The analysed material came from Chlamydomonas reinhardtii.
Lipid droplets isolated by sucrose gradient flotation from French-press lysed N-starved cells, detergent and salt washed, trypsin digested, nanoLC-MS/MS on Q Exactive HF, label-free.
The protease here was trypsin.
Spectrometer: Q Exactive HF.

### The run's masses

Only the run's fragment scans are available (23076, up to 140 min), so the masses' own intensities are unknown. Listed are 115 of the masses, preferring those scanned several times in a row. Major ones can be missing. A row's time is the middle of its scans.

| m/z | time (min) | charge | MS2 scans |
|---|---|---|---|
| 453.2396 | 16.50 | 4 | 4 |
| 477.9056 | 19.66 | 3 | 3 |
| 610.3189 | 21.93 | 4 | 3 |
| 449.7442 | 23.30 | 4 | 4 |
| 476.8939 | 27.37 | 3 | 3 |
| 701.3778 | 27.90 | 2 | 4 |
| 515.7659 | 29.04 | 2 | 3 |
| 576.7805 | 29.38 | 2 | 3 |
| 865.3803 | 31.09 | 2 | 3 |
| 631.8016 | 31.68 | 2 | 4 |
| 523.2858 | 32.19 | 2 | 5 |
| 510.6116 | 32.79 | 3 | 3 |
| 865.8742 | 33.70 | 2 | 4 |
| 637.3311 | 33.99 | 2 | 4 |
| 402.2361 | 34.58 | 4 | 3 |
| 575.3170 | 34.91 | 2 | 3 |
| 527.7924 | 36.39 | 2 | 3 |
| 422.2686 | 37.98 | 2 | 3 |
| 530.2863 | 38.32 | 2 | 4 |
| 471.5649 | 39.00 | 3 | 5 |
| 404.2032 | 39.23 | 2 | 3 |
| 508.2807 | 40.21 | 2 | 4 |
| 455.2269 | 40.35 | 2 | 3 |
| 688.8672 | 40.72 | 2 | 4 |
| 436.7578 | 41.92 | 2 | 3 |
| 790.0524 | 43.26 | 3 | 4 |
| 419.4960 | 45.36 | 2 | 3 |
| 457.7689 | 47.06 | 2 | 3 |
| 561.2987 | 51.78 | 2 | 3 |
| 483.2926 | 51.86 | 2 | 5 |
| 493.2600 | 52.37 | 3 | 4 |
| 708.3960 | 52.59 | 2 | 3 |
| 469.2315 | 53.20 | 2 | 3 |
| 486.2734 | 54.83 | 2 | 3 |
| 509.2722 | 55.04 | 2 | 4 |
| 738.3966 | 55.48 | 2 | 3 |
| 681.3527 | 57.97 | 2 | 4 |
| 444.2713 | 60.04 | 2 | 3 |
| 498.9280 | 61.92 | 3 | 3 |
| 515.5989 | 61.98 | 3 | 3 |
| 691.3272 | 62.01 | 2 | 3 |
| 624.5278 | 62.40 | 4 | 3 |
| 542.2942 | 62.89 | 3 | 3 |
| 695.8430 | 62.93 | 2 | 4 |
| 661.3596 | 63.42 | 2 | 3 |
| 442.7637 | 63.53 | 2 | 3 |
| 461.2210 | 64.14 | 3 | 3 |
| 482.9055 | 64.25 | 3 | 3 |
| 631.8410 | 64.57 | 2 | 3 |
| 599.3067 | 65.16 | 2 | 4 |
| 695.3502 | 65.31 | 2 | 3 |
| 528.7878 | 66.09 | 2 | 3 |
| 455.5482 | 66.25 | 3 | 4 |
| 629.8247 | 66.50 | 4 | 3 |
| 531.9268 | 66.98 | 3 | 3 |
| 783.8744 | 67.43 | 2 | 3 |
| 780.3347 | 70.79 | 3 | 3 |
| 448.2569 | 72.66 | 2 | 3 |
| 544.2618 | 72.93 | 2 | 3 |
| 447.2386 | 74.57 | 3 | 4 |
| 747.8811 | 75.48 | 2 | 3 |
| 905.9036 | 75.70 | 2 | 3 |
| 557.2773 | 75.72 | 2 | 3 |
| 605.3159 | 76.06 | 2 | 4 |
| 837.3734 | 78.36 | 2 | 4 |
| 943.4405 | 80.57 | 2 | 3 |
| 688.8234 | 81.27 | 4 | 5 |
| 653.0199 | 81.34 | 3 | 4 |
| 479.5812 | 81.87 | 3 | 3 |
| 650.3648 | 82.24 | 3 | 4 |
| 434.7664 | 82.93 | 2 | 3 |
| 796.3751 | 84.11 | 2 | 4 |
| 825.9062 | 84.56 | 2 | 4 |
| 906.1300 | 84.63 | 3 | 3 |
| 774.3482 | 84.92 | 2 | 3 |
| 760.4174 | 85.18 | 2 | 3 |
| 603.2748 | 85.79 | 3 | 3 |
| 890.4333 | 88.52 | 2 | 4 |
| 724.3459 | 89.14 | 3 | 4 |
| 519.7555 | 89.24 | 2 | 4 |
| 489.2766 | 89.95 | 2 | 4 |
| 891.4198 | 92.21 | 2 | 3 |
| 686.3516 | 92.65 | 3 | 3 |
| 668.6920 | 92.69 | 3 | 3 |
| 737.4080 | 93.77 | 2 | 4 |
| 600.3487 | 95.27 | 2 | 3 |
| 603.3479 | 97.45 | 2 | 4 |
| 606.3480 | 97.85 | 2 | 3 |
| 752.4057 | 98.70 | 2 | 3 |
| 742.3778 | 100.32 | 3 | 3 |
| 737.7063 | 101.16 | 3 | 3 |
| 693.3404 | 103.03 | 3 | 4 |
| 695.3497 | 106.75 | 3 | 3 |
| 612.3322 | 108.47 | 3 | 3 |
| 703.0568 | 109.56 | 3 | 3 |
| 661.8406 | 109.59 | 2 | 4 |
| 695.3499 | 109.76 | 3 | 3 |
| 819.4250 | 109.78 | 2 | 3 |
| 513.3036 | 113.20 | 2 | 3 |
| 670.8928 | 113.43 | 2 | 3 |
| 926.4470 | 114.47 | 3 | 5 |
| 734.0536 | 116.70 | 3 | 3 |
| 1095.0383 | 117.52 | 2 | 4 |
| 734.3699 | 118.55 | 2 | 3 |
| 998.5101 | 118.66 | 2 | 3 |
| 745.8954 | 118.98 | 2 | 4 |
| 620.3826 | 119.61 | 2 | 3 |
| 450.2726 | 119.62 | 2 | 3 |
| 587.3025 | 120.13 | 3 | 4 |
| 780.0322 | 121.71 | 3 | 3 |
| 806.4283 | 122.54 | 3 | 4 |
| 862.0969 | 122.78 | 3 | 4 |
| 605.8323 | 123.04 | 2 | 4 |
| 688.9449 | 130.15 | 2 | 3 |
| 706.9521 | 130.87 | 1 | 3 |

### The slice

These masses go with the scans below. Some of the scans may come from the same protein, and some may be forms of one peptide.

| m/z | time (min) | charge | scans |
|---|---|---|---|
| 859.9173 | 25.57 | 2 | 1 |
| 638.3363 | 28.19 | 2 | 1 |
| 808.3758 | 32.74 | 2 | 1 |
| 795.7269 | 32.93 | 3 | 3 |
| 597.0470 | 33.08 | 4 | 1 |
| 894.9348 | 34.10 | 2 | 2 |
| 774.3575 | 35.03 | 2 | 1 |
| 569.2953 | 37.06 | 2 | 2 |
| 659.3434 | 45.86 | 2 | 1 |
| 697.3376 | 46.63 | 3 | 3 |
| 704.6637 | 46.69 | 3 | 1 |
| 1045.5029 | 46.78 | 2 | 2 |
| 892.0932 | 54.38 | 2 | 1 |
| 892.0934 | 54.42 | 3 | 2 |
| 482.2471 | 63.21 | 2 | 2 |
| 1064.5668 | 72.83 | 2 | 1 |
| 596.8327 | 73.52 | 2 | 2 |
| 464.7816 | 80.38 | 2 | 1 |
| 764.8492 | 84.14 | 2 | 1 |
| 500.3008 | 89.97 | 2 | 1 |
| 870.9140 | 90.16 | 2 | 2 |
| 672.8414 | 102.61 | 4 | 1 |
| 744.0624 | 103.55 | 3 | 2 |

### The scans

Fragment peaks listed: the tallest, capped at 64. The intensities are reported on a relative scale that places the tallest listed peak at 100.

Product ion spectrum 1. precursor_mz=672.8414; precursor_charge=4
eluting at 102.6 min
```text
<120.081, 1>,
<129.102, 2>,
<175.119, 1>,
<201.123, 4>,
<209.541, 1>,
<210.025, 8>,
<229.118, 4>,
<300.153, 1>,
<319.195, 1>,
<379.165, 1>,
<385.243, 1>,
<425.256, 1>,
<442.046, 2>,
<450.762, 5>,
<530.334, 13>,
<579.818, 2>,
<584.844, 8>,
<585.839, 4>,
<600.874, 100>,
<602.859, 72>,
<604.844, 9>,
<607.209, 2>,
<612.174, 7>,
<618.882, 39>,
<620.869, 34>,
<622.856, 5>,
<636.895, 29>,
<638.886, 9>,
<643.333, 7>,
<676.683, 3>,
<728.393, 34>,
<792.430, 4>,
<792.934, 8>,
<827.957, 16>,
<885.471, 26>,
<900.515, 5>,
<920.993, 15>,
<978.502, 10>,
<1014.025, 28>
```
Ranking: {"VETTTEADADAKAVQAADAGRAWLAR at M+1": 0.90}
Source protein: Uncharacterized protein (CHLRE_06g278102v5, A0A2K3DNW4)
Identified fragments:
y1	175.12
y8	900.52
y8++	450.76
y12++	643.33
y14++	728.39
y15++	792.43
y16++	827.96
y17++	885.47
y18++	920.99
y19++	978.50
y20++	1014.03
b2	229.12
a2	201.12
y15++ iso1	792.93

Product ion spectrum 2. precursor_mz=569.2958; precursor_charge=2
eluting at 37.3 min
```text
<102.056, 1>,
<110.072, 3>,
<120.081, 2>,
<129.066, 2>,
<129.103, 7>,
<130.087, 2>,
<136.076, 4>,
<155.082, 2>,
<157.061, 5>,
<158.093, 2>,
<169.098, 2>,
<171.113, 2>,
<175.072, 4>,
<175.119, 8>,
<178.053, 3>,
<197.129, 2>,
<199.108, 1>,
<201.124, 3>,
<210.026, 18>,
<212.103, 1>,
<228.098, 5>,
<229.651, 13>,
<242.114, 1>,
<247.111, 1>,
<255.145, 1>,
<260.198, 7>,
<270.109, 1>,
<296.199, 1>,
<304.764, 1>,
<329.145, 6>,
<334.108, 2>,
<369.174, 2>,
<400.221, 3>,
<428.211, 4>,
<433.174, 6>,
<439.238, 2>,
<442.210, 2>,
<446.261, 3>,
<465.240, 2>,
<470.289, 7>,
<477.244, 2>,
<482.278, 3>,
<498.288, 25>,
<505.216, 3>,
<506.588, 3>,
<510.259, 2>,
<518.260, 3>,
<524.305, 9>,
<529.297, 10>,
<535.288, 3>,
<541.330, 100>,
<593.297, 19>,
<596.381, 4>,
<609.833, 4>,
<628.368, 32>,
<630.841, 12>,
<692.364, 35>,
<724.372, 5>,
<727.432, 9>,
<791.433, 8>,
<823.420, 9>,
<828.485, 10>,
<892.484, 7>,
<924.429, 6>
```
Ranking: {"SSATVVM(ox)ADIK": 0.99}
Source protein: FAS1 domain-containing protein (CHLRE_12g492600v5, A8JDR9)
Identified fragments:
y2	260.20
y4	446.26
y5	593.30
y6	692.36
y7	791.43
y8	892.48
b2	175.07
y1-H2O	129.10
y1-NH3	130.09
y5-CH4SO	529.30
y6-CH4SO	628.37
y7-CH4SO	727.43
y8-CH4SO	828.49
b2-H2O	157.06
b3-H2O	228.10
b4-H2O	329.15
b5-H2O	428.21
internal-M(ox)AD	334.11
internal-VM(ox)AD	433.17

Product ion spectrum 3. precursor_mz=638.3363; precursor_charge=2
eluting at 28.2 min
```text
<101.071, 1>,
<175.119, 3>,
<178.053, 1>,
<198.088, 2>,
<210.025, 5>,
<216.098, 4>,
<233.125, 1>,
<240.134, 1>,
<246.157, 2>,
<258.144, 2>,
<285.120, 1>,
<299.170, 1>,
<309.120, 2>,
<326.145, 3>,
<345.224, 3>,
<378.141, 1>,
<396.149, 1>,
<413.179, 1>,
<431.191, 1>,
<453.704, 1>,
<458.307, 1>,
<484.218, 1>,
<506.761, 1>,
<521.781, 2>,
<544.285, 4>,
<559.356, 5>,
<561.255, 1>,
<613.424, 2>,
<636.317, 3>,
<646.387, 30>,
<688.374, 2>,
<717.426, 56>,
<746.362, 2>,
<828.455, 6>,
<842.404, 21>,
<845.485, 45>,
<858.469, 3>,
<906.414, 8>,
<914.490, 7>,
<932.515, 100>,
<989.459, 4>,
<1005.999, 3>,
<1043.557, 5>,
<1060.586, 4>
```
Ranking: {"AGSQSQASTLVAR": 0.99}
Source protein: Protein transport protein Sec61 subunit beta (SEC61B, A8I6P9)
Identified fragments:
y1	175.12
y2	246.16
y3	345.22
y4	458.31
y5	559.36
y6	646.39
y7	717.43
y8	845.49
y9	932.52
y10	1060.59
b3	216.10
b5	431.19
y8-NH3	828.46
y10-NH3	1043.56
y10-H2O++	521.78
b3-H2O	198.09
b4-H2O	326.15
b5-H2O	413.18
a2	101.07

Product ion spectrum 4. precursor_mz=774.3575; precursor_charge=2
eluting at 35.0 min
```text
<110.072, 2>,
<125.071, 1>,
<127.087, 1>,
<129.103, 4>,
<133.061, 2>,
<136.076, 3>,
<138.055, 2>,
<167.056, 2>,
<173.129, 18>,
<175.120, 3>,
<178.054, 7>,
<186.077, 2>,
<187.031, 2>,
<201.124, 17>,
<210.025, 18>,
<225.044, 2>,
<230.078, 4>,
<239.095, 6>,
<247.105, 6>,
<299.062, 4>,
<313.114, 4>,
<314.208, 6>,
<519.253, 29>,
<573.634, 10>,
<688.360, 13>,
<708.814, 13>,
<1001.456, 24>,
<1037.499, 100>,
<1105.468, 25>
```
Ranking: {"SLLEHDRADYTNN": 0.99}
Source protein: Uncharacterized protein (CHLRE_14g614350v5, A8JAP8)
Identified fragments:
y1	133.06
y2	247.11
y9	1105.47
b2	201.12
b3	314.21
b9	1037.50
b9++	519.25
y2-NH3	230.08
a2	173.13
immonium H	110.07
immonium Y	136.08

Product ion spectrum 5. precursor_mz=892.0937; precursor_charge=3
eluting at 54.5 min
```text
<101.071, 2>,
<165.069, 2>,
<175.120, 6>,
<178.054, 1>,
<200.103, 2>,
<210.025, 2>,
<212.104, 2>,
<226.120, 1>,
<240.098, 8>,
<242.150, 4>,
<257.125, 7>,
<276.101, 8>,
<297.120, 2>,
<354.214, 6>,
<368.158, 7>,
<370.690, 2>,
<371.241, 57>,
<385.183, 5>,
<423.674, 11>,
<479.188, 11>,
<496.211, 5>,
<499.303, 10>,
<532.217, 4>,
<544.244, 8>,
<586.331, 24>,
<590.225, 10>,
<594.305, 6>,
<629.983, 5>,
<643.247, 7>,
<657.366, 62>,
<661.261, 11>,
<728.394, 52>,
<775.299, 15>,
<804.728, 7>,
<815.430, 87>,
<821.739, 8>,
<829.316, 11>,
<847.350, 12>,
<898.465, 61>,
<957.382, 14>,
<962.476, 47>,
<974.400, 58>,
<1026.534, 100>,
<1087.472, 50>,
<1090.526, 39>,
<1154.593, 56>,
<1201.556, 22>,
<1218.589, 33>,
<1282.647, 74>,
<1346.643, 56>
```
Ranking: {"M(ox)QGEQANAQLLQQQQM(ox)SAASQPVR": 0.99}
Source protein: Ras-related protein Rab-1 (CHLRE_15g641800v5, A0A2K3CWV9)
Identified fragments:
y1	175.12
y3	371.24
y4	499.30
y5	586.33
y6	657.37
y7	728.39
y8	815.43
y9	962.48
y10	1090.53
y11	1218.59
y12	1346.64
b2	276.10
b5	590.23
b6	661.26
b7	775.30
b9	974.40
b10	1087.47
y3-NH3	354.21
y10-CH4SO	1026.53
y11-CH4SO	1154.59
y11-NH3	1201.56
y12-CH4SO	1282.65
b2-CH4SO	212.10
b6-H2O	643.25
b8-NH3	829.32
b9-NH3	957.38
internal-QA	200.10
internal-QP	226.12
internal-QL	242.15
internal-QQ	257.13
internal-QQQ	385.18
internal-QQQM(ox)	532.22
immonium Q	101.07

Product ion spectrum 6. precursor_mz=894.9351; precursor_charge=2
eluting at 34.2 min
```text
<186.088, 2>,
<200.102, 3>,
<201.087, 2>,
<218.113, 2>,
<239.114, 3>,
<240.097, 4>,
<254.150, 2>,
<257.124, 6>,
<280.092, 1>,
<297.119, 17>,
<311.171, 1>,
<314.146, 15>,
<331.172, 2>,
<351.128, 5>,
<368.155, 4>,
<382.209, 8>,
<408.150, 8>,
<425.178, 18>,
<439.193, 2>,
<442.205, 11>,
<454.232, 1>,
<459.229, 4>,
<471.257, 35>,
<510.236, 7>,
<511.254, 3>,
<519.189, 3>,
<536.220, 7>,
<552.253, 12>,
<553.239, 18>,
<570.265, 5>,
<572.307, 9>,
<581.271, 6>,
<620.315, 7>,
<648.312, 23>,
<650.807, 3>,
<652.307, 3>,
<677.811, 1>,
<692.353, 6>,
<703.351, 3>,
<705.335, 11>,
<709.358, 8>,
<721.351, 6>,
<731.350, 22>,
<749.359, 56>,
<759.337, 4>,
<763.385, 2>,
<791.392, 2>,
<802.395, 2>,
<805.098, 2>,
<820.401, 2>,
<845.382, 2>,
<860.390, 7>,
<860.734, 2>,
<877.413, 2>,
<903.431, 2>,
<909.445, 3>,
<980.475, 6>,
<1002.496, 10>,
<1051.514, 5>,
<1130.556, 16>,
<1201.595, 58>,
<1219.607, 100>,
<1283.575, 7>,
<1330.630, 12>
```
Ranking: {"QGQQQPAAAAEHTPGVQA": 0.99}
Source protein: Uncharacterized protein (CHLRE_06g278102v5, A0A2K3DNW4)
Identified fragments:
y2	218.11
y5	471.26
y6	572.31
y7	709.36
y9	909.45
y10	980.48
y11	1051.51
y13	1219.61
y16++	802.40
b2	186.09
b3	314.15
b4	442.21
b5	570.27
y2-H2O	200.10
y2-NH3	201.09
y5-NH3	454.23
y8-H2O	820.40
y13-H2O	1201.60
y14-NH3	1330.63
b3-NH3	297.12
b4-NH3	425.18
b5-H2O	552.25
b5-NH3	553.24
b13-H2O++	650.81
internal-HT	239.11
internal-PGV	254.15
internal-QQ	257.12
internal-PAAA	311.17
internal-EHT	368.16
internal-PGVQ	382.21
internal-AEHT	439.19
internal-PAAAAE	511.25

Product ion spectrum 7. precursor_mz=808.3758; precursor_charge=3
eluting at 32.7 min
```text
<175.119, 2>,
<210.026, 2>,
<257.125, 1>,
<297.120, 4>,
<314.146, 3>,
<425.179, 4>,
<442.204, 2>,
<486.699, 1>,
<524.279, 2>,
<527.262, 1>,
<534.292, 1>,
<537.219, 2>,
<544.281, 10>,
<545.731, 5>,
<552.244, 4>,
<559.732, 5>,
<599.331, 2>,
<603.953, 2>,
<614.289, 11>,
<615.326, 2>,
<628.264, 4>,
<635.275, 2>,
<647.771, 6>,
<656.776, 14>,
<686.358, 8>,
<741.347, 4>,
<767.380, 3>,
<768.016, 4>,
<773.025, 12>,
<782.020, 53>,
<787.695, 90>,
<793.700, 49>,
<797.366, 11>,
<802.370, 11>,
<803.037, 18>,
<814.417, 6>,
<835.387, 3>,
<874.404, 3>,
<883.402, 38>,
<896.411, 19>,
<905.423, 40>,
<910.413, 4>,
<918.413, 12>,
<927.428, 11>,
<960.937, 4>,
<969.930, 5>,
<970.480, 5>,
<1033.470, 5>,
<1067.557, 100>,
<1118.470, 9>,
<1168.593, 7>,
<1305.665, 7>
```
Ranking: {"QGQQQPAAAAEHTPGVQAAPTGNR + a calcium ion in place of two protons (+37.947 Da) (site open)": 0.40}
Source protein: Uncharacterized protein (CHLRE_06g278102v5, A0A2K3DNW4), if the peptide is right
Identified fragments:
y1	175.12
y5	544.28
y6	615.33
y7	686.36
y8	814.42
y11	1067.56
y11++	534.29
y12	1168.59
y13	1305.67
y19++	927.43
b3	314.15
b4	442.20
b11	1118.47
b12++	628.26
y5-NH3	527.26
y19-H2O++	918.41
b3-NH3	297.12
b4-NH3	425.18
b5-H2O	552.24
p-H2O+++	802.37
internal-PGVQAA	524.28

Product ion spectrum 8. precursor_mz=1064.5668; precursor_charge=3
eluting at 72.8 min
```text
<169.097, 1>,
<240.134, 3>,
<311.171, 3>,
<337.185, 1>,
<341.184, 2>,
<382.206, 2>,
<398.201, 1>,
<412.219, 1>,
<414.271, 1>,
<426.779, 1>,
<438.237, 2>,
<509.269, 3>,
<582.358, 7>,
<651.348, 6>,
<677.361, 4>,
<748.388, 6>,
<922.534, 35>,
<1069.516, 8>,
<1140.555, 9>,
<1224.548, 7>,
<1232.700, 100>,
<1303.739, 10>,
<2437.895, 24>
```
Ranking: {"AAPAAASSAAASAAAPAPAPTAAAAPAAAPATAPAPAVK at M+1": 0.90}
Source protein: Uncharacterized protein (CHLRE_03g167101v5, A0A2K3DWT3)
Identified fragments:
y4	414.27
y6	582.36
y10	922.53
y14	1232.70
y15	1303.74
b3	240.13
b4	311.17
b5	382.21
b14	1069.52
b15	1140.56
internal-AP	169.10
internal-APAP	337.19
internal-APTA	341.18
internal-PAAAS	398.20
internal-PTAAA	412.22
internal-PAPTA	438.24
internal-PAPTAA	509.27

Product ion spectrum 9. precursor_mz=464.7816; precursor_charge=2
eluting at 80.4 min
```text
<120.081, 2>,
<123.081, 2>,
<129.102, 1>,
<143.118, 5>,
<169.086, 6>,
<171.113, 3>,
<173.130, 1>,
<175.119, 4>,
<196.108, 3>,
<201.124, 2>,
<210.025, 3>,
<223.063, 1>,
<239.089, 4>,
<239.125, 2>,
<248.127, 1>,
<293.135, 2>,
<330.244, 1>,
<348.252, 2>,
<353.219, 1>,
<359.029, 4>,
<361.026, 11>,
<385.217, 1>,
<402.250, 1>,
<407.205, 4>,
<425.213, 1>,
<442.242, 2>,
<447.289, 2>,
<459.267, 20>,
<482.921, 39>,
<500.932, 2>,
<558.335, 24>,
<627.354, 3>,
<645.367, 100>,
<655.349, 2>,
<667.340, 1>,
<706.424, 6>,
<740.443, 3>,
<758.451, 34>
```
Ranking: {"GLLSVGNLR": 0.99}
Source protein: NADH-ubiquinone oxidoreductase chain 5 (ND5, P08739)
Identified fragments:
y1	175.12
y3	402.25
y4	459.27
y5	558.34
y6	645.37
y7	758.45
b2	171.11
y3-NH3	385.22
y4-NH3	442.24
y6-H2O	627.35
y7-H2O	740.44
b4-H2O	353.22
a2	143.12
internal-LS-CO	173.13
internal-LS	201.12

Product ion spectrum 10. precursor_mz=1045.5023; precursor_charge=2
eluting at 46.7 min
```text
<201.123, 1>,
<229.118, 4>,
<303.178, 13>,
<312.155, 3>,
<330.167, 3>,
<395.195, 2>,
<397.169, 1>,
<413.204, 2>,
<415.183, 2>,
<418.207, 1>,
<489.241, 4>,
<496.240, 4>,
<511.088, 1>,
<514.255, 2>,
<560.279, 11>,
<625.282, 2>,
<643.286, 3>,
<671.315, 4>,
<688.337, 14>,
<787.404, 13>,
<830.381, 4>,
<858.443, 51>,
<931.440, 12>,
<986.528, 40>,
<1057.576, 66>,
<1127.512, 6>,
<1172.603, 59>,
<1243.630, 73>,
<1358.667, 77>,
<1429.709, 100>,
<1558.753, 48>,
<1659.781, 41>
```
Ranking: {"VETTTEADADAKAVQAADAGR": 0.99}
Source protein: Uncharacterized protein (CHLRE_06g278102v5, A0A2K3DNW4)
Identified fragments:
y3	303.18
y4	418.21
y5	489.24
y6	560.28
y7	688.34
y8	787.40
y9	858.44
y10	986.53
y11	1057.58
y12	1172.60
y13	1243.63
y14	1358.67
y15	1429.71
y16	1558.75
y17	1659.78
y19++	931.44
b2	229.12
b3	330.17
y7-NH3	671.32
b3-H2O	312.16
b4-H2O	413.20
b5-H2O	514.26
b6-H2O	643.29
a2	201.12

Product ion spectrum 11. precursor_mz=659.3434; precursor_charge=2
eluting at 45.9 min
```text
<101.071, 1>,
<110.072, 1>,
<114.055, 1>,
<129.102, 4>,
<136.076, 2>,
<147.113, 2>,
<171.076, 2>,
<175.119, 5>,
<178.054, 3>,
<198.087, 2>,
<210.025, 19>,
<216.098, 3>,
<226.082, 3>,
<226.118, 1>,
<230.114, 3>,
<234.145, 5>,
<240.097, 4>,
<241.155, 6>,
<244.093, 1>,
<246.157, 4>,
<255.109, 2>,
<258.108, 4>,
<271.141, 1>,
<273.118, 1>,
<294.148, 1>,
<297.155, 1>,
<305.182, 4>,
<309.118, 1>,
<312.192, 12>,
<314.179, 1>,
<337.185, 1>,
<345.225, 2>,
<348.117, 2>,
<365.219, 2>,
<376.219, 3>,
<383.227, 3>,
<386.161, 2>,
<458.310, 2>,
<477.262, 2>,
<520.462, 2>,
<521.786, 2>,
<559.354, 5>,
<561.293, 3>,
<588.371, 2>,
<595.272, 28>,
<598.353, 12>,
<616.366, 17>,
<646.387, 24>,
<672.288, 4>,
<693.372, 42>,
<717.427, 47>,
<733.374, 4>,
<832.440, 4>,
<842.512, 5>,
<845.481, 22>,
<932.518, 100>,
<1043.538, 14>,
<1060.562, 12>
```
Relative to scan 3, this peptide measures about 42.01 Da heavier. Recurring here: that scan's y2, y3, y4, y5, y6, y7, y8 and y9. Shifted by that mass: that scan's b3 to 258.11.
Ranking: {"(ac)-AGSQSQASTLVAR": 0.99}
Source protein: Protein transport protein Sec61 subunit beta (SEC61B, A8I6P9)
Identified fragments:
y1	175.12
y2	246.16
y3	345.23
y4	458.31
y5	559.35
y6	646.39
y7	717.43
y8	845.48
y9	932.52
y10	1060.56
b1	114.06
b2	171.08
b3	258.11
b4	386.16
b7	672.29
y10-NH3	1043.54
y10-H2O++	521.79
b3-H2O	240.10
a3	230.11
internal-SQ-H2O	198.09
internal-SQ	216.10
internal-GSQ-H2O	255.11
internal-GSQ	273.12
immonium Q	101.07

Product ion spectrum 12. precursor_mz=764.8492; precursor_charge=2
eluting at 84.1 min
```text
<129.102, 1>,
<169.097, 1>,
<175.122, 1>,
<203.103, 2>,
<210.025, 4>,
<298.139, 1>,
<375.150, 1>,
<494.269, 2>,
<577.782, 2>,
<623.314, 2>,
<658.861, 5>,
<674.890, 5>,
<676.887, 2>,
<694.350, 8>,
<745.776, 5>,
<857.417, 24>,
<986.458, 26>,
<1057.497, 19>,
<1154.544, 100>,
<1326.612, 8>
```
Ranking: {"TTGDPAEYAETFAR": 0.99}
Source protein: RING-type domain-containing protein (CHLRE_10g453350v5, A0A2K3DBC3)
Identified fragments:
y1	175.12
y4	494.27
y5	623.31
y6	694.35
y7	857.42
y8	986.46
y9	1057.50
y10	1154.54
y10++	577.78
y12	1326.61
b2	203.10
b4	375.15
internal-PA	169.10
internal-PAE	298.14

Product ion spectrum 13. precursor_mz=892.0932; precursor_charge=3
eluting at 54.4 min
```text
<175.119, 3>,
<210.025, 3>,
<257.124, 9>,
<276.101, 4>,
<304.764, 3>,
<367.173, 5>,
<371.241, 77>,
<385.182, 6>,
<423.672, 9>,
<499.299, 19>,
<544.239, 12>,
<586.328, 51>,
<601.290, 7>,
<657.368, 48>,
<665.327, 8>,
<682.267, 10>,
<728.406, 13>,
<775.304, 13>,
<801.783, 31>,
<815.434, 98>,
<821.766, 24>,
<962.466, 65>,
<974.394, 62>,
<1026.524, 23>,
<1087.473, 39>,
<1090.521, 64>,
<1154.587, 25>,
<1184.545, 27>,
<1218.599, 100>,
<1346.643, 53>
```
The same precursor as scan 5 and at about the same time. The peaks in common include that scan's y5, y6, y7, y8, y9, y10, y11 and y12.
Ranking: {"M(ox)QGEQANAQLLQQQQM(ox)SAASQPVR": 0.99}
Source protein: Ras-related protein Rab-1 (CHLRE_15g641800v5, A0A2K3CWV9)
Identified fragments:
y1	175.12
y3	371.24
y4	499.30
y5	586.33
y6	657.37
y7	728.41
y8	815.43
y9	962.47
y10	1090.52
y11	1218.60
y12	1346.64
b2	276.10
b7	775.30
b9	974.39
b10	1087.47
y11-CH4SO	1154.59
y11-NH3++	601.29
internal-QQ	257.12
internal-QQQ	385.18

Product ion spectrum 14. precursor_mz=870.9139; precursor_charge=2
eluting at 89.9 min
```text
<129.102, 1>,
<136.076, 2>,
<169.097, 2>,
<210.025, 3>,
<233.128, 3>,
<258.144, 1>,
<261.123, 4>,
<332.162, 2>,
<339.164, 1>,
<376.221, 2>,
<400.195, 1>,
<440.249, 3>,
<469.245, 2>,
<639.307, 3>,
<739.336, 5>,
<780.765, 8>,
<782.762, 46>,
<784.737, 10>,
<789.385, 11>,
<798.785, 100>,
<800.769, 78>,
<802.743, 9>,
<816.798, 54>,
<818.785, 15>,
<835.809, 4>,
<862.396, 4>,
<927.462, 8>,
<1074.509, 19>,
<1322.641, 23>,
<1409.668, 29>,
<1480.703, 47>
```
Ranking: unidentified

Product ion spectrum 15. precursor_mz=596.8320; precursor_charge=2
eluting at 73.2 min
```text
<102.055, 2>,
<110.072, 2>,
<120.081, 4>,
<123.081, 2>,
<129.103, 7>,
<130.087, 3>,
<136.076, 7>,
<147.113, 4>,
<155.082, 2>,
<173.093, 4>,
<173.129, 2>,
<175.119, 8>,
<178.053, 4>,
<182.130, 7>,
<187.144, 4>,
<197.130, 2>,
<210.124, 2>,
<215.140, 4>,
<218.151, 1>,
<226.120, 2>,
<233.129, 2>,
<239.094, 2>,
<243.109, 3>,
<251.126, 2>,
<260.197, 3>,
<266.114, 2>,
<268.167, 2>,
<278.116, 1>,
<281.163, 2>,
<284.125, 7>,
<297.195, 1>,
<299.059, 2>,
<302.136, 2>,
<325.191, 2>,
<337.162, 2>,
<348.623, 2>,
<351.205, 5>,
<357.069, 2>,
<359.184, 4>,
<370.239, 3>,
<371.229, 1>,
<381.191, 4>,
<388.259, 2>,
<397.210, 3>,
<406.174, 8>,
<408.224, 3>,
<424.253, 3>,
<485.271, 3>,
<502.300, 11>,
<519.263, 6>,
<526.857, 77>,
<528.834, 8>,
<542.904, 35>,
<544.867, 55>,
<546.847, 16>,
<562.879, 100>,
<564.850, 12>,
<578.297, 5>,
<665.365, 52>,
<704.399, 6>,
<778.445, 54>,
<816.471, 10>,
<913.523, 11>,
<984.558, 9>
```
Ranking: {"EATLLYNQLK": 0.99}
Source protein: Ysc84 actin-binding domain-containing protein (CHLRE_03g156250v5, A0A2K3DW14)
Identified fragments:
y1	147.11
y2	260.20
y3	388.26
y4	502.30
y5	665.37
y6	778.45
b3	302.14
y1-H2O	129.10
y1-NH3	130.09
y3-NH3	371.23
y4-NH3	485.27
b3-H2O	284.13
b4-H2O	397.21
a1	102.06
a2	173.09
internal-YNQ	406.17
immonium Y	136.08

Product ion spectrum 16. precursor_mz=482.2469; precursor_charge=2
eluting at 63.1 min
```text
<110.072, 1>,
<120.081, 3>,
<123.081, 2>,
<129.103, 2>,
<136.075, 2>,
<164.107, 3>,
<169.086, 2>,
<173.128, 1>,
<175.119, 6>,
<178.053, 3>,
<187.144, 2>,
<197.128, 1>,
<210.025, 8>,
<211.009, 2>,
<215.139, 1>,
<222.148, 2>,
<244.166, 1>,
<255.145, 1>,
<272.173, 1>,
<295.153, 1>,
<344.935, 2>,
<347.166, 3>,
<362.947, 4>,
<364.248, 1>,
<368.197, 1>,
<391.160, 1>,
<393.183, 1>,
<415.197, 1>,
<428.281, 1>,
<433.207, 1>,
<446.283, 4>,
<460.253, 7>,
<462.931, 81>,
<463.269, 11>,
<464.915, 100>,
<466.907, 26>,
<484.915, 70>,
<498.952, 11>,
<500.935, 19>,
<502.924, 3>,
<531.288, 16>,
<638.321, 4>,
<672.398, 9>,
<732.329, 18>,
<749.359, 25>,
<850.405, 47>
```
Ranking: {"ITW(diox)AIGDR": 0.90}
Source protein: NADH-ubiquinone oxidoreductase chain 5 (ND5, P08739)
Identified fragments:
y1	175.12
y3	347.17
y4	460.25
y5	531.29
y6	749.36
y7	850.41
b2	215.14
b3	433.21
y6-NH3	732.33
b2-H2O	197.13
b3-H2O	415.20
a2	187.14
internal-TW(diox)A	391.16

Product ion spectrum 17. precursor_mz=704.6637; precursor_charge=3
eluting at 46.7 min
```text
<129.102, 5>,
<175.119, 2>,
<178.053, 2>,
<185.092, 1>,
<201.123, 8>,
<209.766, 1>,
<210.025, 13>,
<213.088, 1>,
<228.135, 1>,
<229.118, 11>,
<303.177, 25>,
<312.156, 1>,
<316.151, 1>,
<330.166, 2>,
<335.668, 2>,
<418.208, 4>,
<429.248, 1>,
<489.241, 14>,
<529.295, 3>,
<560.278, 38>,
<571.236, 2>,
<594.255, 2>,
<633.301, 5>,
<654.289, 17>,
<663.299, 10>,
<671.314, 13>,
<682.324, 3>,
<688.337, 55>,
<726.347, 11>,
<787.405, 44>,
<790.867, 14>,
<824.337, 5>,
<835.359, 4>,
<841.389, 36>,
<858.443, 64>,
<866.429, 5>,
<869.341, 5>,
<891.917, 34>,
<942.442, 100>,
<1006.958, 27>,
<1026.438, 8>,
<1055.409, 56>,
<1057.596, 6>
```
Compared with scan 10, this peptide measures about 21.98 Da heavier. Shared peaks include scan 10's b3, y3, y4, y5, y6, y7, y8 and y9. Shifted by that mass, divided by the ion's charge: scan 10's y19++ to 942.44.
Ranking: {"VETTTEADADAKAVQAADAGR and a sodium ion in place of a proton (+21.982 Da), position not fixed by the fragments": 0.90}
Source protein: Uncharacterized protein (CHLRE_06g278102v5, A0A2K3DNW4)
Identified fragments:
y1	175.12
y3	303.18
y4	418.21
y5	489.24
y6	560.28
y7	688.34
y8	787.41
y9	858.44
y11++	529.30
y15++	726.35
y16++	790.87
y17++	841.39
y18++	891.92
y19++	942.44
y20++	1006.96
b2	229.12
b3	330.17
b8	869.34
b10	1055.41
b13++	663.30
y7-NH3	671.31
y7-H2O++	335.67
b3-H2O	312.16
b13-H2O++	654.29
a2	201.12
internal-VQ	228.14

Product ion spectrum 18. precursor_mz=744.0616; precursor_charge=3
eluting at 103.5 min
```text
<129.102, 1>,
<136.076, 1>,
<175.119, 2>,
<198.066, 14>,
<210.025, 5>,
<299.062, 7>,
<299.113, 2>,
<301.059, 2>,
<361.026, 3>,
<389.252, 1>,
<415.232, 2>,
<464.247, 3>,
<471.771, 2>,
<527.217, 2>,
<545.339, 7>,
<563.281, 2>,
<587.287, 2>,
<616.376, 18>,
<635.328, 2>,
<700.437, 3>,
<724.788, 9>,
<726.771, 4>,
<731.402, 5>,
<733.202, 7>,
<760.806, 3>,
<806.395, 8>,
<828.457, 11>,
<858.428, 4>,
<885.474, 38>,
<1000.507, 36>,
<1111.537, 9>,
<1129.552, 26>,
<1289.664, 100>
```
Ranking: {"QIAKDYGVLIEDGPDAGVTLR": 0.90}
Source protein: Peroxiredoxin (CHLRE_02g114600v5, A8I2V3)
Identified fragments:
y1	175.12
y3	389.25
y5	545.34
y6	616.38
y7	731.40
y8	828.46
y9	885.47
y10	1000.51
y11	1129.55
y11-H2O	1111.54
b8-NH3	858.43
immonium Y	136.08

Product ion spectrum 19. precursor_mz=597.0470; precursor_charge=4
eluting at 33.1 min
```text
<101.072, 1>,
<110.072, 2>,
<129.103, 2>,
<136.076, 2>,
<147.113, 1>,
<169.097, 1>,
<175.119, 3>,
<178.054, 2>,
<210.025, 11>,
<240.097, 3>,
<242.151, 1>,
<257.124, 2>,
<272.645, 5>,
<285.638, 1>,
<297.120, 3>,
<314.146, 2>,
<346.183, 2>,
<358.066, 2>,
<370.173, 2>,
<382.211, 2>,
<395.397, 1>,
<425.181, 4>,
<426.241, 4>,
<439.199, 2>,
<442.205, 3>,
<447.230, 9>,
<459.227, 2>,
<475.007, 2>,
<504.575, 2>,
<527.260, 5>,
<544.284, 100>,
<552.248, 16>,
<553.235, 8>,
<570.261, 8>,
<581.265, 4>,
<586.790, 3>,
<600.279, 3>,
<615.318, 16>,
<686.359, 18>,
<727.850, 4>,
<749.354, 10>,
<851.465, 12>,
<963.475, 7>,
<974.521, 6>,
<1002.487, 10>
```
Relative to scan 6, the neutral mass is about 596.30 Da heavier. Shared peaks include that scan's b3, b4 and b5.
Ranking: {"QGQQQPAAAAEHTPGVQAAPTGNR": 0.90}
Source protein: Uncharacterized protein (CHLRE_06g278102v5, A0A2K3DNW4)
Identified fragments:
y1	175.12
y3	346.18
y4	447.23
y5	544.28
y5++	272.65
y6	615.32
y7	686.36
b3	314.15
b4	442.21
b5	570.26
y5-NH3	527.26
y20-H2O++	963.48
b3-NH3	297.12
b4-NH3	425.18
b5-H2O	552.25
b5-NH3	553.24
b12-H2O++	600.28
a1	101.07
internal-PA	169.10
internal-QQ	257.12
internal-PTGN	370.17
internal-PGVQ	382.21
immonium H	110.07

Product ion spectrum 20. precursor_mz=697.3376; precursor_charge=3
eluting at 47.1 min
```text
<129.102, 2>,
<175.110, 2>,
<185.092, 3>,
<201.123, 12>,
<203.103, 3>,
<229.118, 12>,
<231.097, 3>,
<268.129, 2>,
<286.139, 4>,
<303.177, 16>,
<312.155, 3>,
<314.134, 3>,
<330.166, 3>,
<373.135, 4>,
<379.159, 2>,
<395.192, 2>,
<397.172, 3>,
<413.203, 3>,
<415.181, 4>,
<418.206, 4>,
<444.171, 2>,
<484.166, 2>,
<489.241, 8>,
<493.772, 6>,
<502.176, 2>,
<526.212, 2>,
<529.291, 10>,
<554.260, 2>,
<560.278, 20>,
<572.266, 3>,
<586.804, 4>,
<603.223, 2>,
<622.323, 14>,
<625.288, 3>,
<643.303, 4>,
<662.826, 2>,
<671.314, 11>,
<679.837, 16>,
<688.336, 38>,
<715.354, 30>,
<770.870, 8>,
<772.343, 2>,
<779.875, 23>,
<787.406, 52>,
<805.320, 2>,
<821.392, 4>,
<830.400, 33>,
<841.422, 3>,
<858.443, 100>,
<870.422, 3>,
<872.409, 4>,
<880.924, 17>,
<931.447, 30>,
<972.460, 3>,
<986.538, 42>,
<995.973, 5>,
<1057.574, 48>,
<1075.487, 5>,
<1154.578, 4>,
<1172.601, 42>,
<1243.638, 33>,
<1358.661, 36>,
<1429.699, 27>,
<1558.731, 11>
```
Same neutral mass as scan 10, at another charge and at about the same time. The peaks in common include that scan's y10, y11, y12, y13, y14, y15, y16 and y19++.
Ranking: {"VETTTEADADAKAVQAADAGR": 0.99}
Source protein: Uncharacterized protein (CHLRE_06g278102v5, A0A2K3DNW4)
Identified fragments:
y3	303.18
y4	418.21
y5	489.24
y6	560.28
y7	688.34
y8	787.41
y9	858.44
y10	986.54
y10++	493.77
y11	1057.57
y11++	529.29
y12	1172.60
y12++	586.80
y13	1243.64
y13++	622.32
y14	1358.66
y14++	679.84
y15	1429.70
y15++	715.35
y16	1558.73
y16++	779.88
y17++	830.40
y18++	880.92
y19++	931.45
y20++	995.97
b2	229.12
b3	330.17
y7-NH3	671.31
y9-NH3	841.42
y16-H2O++	770.87
y17-H2O++	821.39
y18-NH3++	872.41
b3-H2O	312.16
b4-H2O	413.20
a2	201.12
internal-TT-H2O	185.09
internal-TT	203.10
internal-ET	231.10
internal-ADAD	373.14

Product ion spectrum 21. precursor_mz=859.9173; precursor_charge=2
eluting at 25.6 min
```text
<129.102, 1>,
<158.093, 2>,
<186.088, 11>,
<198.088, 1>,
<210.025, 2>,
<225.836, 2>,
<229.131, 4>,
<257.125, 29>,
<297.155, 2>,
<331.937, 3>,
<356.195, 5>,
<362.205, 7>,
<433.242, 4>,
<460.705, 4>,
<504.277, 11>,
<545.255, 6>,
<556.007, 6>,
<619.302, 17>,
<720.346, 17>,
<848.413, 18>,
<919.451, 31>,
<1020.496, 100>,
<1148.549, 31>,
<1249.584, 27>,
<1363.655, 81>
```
Ranking: {"NAAVNTQTAQTDAASGAK": 0.99}
Source protein: Ysc84 actin-binding domain-containing protein (CHLRE_03g156250v5, A0A2K3DW14)
Identified fragments:
y4	362.21
y5	433.24
y6	504.28
y7	619.30
y8	720.35
y9	848.41
y10	919.45
y11	1020.50
y12	1148.55
y13	1249.58
y14	1363.66
b2	186.09
b3	257.13
b4	356.20
y1-H2O	129.10
a2	158.09
a3	229.13

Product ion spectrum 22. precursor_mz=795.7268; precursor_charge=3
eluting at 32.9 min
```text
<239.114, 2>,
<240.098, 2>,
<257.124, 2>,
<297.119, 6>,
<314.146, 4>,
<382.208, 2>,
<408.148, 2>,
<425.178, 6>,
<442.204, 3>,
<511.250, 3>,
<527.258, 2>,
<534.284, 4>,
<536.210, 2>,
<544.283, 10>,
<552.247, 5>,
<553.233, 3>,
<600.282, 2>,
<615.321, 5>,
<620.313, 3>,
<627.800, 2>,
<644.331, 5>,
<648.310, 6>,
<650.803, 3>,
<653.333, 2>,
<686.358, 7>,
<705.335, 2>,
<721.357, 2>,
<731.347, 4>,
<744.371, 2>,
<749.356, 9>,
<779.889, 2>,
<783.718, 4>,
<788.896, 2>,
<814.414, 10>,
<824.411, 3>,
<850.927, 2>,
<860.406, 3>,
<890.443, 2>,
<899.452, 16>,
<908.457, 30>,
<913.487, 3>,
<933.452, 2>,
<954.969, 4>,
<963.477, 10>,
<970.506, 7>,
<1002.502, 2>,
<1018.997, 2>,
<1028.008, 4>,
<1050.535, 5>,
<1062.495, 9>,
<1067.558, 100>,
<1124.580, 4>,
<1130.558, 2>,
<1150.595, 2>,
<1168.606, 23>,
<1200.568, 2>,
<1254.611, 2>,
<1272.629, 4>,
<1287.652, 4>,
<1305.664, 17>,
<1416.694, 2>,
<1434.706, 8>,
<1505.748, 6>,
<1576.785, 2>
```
Same neutral mass as scan 19, at another charge and at about the same time. Recurring here: scan 19's b3, b4, y5, y6 and y7.
Ranking: {"QGQQQPAAAAEHTPGVQAAPTGNR": 0.98}
Source protein: Uncharacterized protein (CHLRE_06g278102v5, A0A2K3DNW4)
Identified fragments:
y5	544.28
y6	615.32
y7	686.36
y8	814.41
y9	913.49
y10	970.51
y11	1067.56
y11++	534.28
y12	1168.61
y13	1305.66
y13++	653.33
y14	1434.71
y15	1505.75
y16	1576.79
y16++	788.90
y17++	824.41
y19++	908.46
b3	314.15
b4	442.20
y5-NH3	527.26
y11-NH3	1050.54
y12-H2O	1150.60
y13-H2O	1287.65
y13-H2O++	644.33
y14-H2O	1416.69
y15-H2O++	744.37
y16-H2O++	779.89
y18-H2O++	850.93
y19-H2O++	899.45
y20-H2O++	963.48
y21-NH3++	1028.01
b3-NH3	297.12
b4-NH3	425.18
b5-H2O	552.25
b5-NH3	553.23
b10-H2O	933.45
b11-H2O	1062.50
b12-H2O++	600.28
b13-H2O++	650.80
internal-HT	239.11
internal-QQ	257.12
internal-PGVQ	382.21
internal-PAAAAE	511.25

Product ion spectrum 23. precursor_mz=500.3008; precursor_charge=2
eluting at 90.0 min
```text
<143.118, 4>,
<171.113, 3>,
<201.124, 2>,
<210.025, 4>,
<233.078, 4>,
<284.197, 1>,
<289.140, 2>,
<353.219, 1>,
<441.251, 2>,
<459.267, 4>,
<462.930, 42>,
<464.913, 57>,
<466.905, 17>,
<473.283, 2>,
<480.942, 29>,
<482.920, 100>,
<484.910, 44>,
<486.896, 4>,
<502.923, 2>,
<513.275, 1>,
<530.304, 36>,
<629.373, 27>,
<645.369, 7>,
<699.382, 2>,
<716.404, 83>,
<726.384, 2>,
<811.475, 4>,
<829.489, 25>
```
Relative to scan 9, the neutral mass is about 71.04 Da heavier. The peaks in common include scan 9's b2. Shifted by that mass: scan 9's y3 to 473.28 (y4 here), y4 to 530.30 (y5 here), y5 to 629.37 (y6 here), y6 to 716.40 (y7 here), y7 to 829.49 (y8 here).
Ranking: {"GLLSVGNLRA": 0.99}
Source protein: NADH-ubiquinone oxidoreductase chain 5 (ND5, P08739)
Identified fragments:
y4	473.28
y5	530.30
y6	629.37
y7	716.40
y8	829.49
b2	171.11
b3	284.20
y5-NH3	513.28
y7-NH3	699.38
y8-H2O	811.48
b4-H2O	353.22
a2	143.12

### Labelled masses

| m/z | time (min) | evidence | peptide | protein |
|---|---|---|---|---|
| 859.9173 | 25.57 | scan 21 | NAAVNTQTAQTDAASGAK | Ysc84 actin-binding domain-containing protein (A0A2K3DW14) |
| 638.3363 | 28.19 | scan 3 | AGSQSQASTLVAR | SEC61B |
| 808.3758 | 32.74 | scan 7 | QGQQQPAAAAEHTPGVQAAPTGNR + a calcium ion in place of two protons (+37.947 Da) (site open) (only a guess) | Uncharacterized protein (A0A2K3DNW4), if the peptide is right |
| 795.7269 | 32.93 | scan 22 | QGQQQPAAAAEHTPGVQAAPTGNR | Uncharacterized protein (A0A2K3DNW4) |
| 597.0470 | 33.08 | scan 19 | QGQQQPAAAAEHTPGVQAAPTGNR | Uncharacterized protein (A0A2K3DNW4) |
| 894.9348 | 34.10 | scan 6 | QGQQQPAAAAEHTPGVQA | Uncharacterized protein (A0A2K3DNW4) |
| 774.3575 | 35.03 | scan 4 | SLLEHDRADYTNN | Uncharacterized protein (A8JAP8) |
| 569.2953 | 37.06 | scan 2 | SSATVVM(ox)ADIK | FAS1 domain-containing protein (A8JDR9) |
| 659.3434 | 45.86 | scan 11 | (ac)-AGSQSQASTLVAR | SEC61B |
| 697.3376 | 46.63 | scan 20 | VETTTEADADAKAVQAADAGR | Uncharacterized protein (A0A2K3DNW4) |
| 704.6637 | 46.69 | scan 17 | VETTTEADADAKAVQAADAGR + a sodium ion in place of a proton (+21.982 Da) (site open) | Uncharacterized protein (A0A2K3DNW4) |
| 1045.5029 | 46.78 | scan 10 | VETTTEADADAKAVQAADAGR | Uncharacterized protein (A0A2K3DNW4) |
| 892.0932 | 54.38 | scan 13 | M(ox)QGEQANAQLLQQQQM(ox)SAASQPVR | Ras-related protein Rab-1 (A0A2K3CWV9) |
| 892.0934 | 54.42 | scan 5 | M(ox)QGEQANAQLLQQQQM(ox)SAASQPVR | Ras-related protein Rab-1 (A0A2K3CWV9) |
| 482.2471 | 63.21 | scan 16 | ITW(diox)AIGDR | ND5 |
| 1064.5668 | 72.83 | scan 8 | AAPAAASSAAASAAAPAPAPTAAAAPAAAPATAPAPAVK at M+1 | Uncharacterized protein (A0A2K3DWT3) |
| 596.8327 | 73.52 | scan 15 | EATLLYNQLK | Ysc84 actin-binding domain-containing protein (A0A2K3DW14) |
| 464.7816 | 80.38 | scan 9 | GLLSVGNLR | ND5 |
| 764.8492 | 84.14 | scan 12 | TTGDPAEYAETFAR | RING-type domain-containing protein (A0A2K3DBC3) |
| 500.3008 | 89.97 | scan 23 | GLLSVGNLRA | ND5 |
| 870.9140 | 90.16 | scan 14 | unknown | - |
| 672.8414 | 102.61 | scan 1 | VETTTEADADAKAVQAADAGRAWLAR at M+1 | Uncharacterized protein (A0A2K3DNW4) |
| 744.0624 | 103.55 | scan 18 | QIAKDYGVLIEDGPDAGVTLR | Peroxiredoxin (A8I2V3) |

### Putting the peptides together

- Scans 1, 6, 10, 17, 19, 20 and 22: 4 peptides of Uncharacterized protein (CHLRE_06g278102v5, A0A2K3DNW4). These scans cover residues 143-192 of its 317 residues. Scan 7 may belong here too.
- Scans 9, 16 and 23: 3 peptides of NADH-ubiquinone oxidoreductase chain 5 (ND5, P08739). These scans cover residues 529-546 of its 546 residues.
- Scans 15 and 21: 2 peptides of Ysc84 actin-binding domain-containing protein (CHLRE_03g156250v5, A0A2K3DW14). These scans cover residues 133-150 and 201-210 of its 213 residues.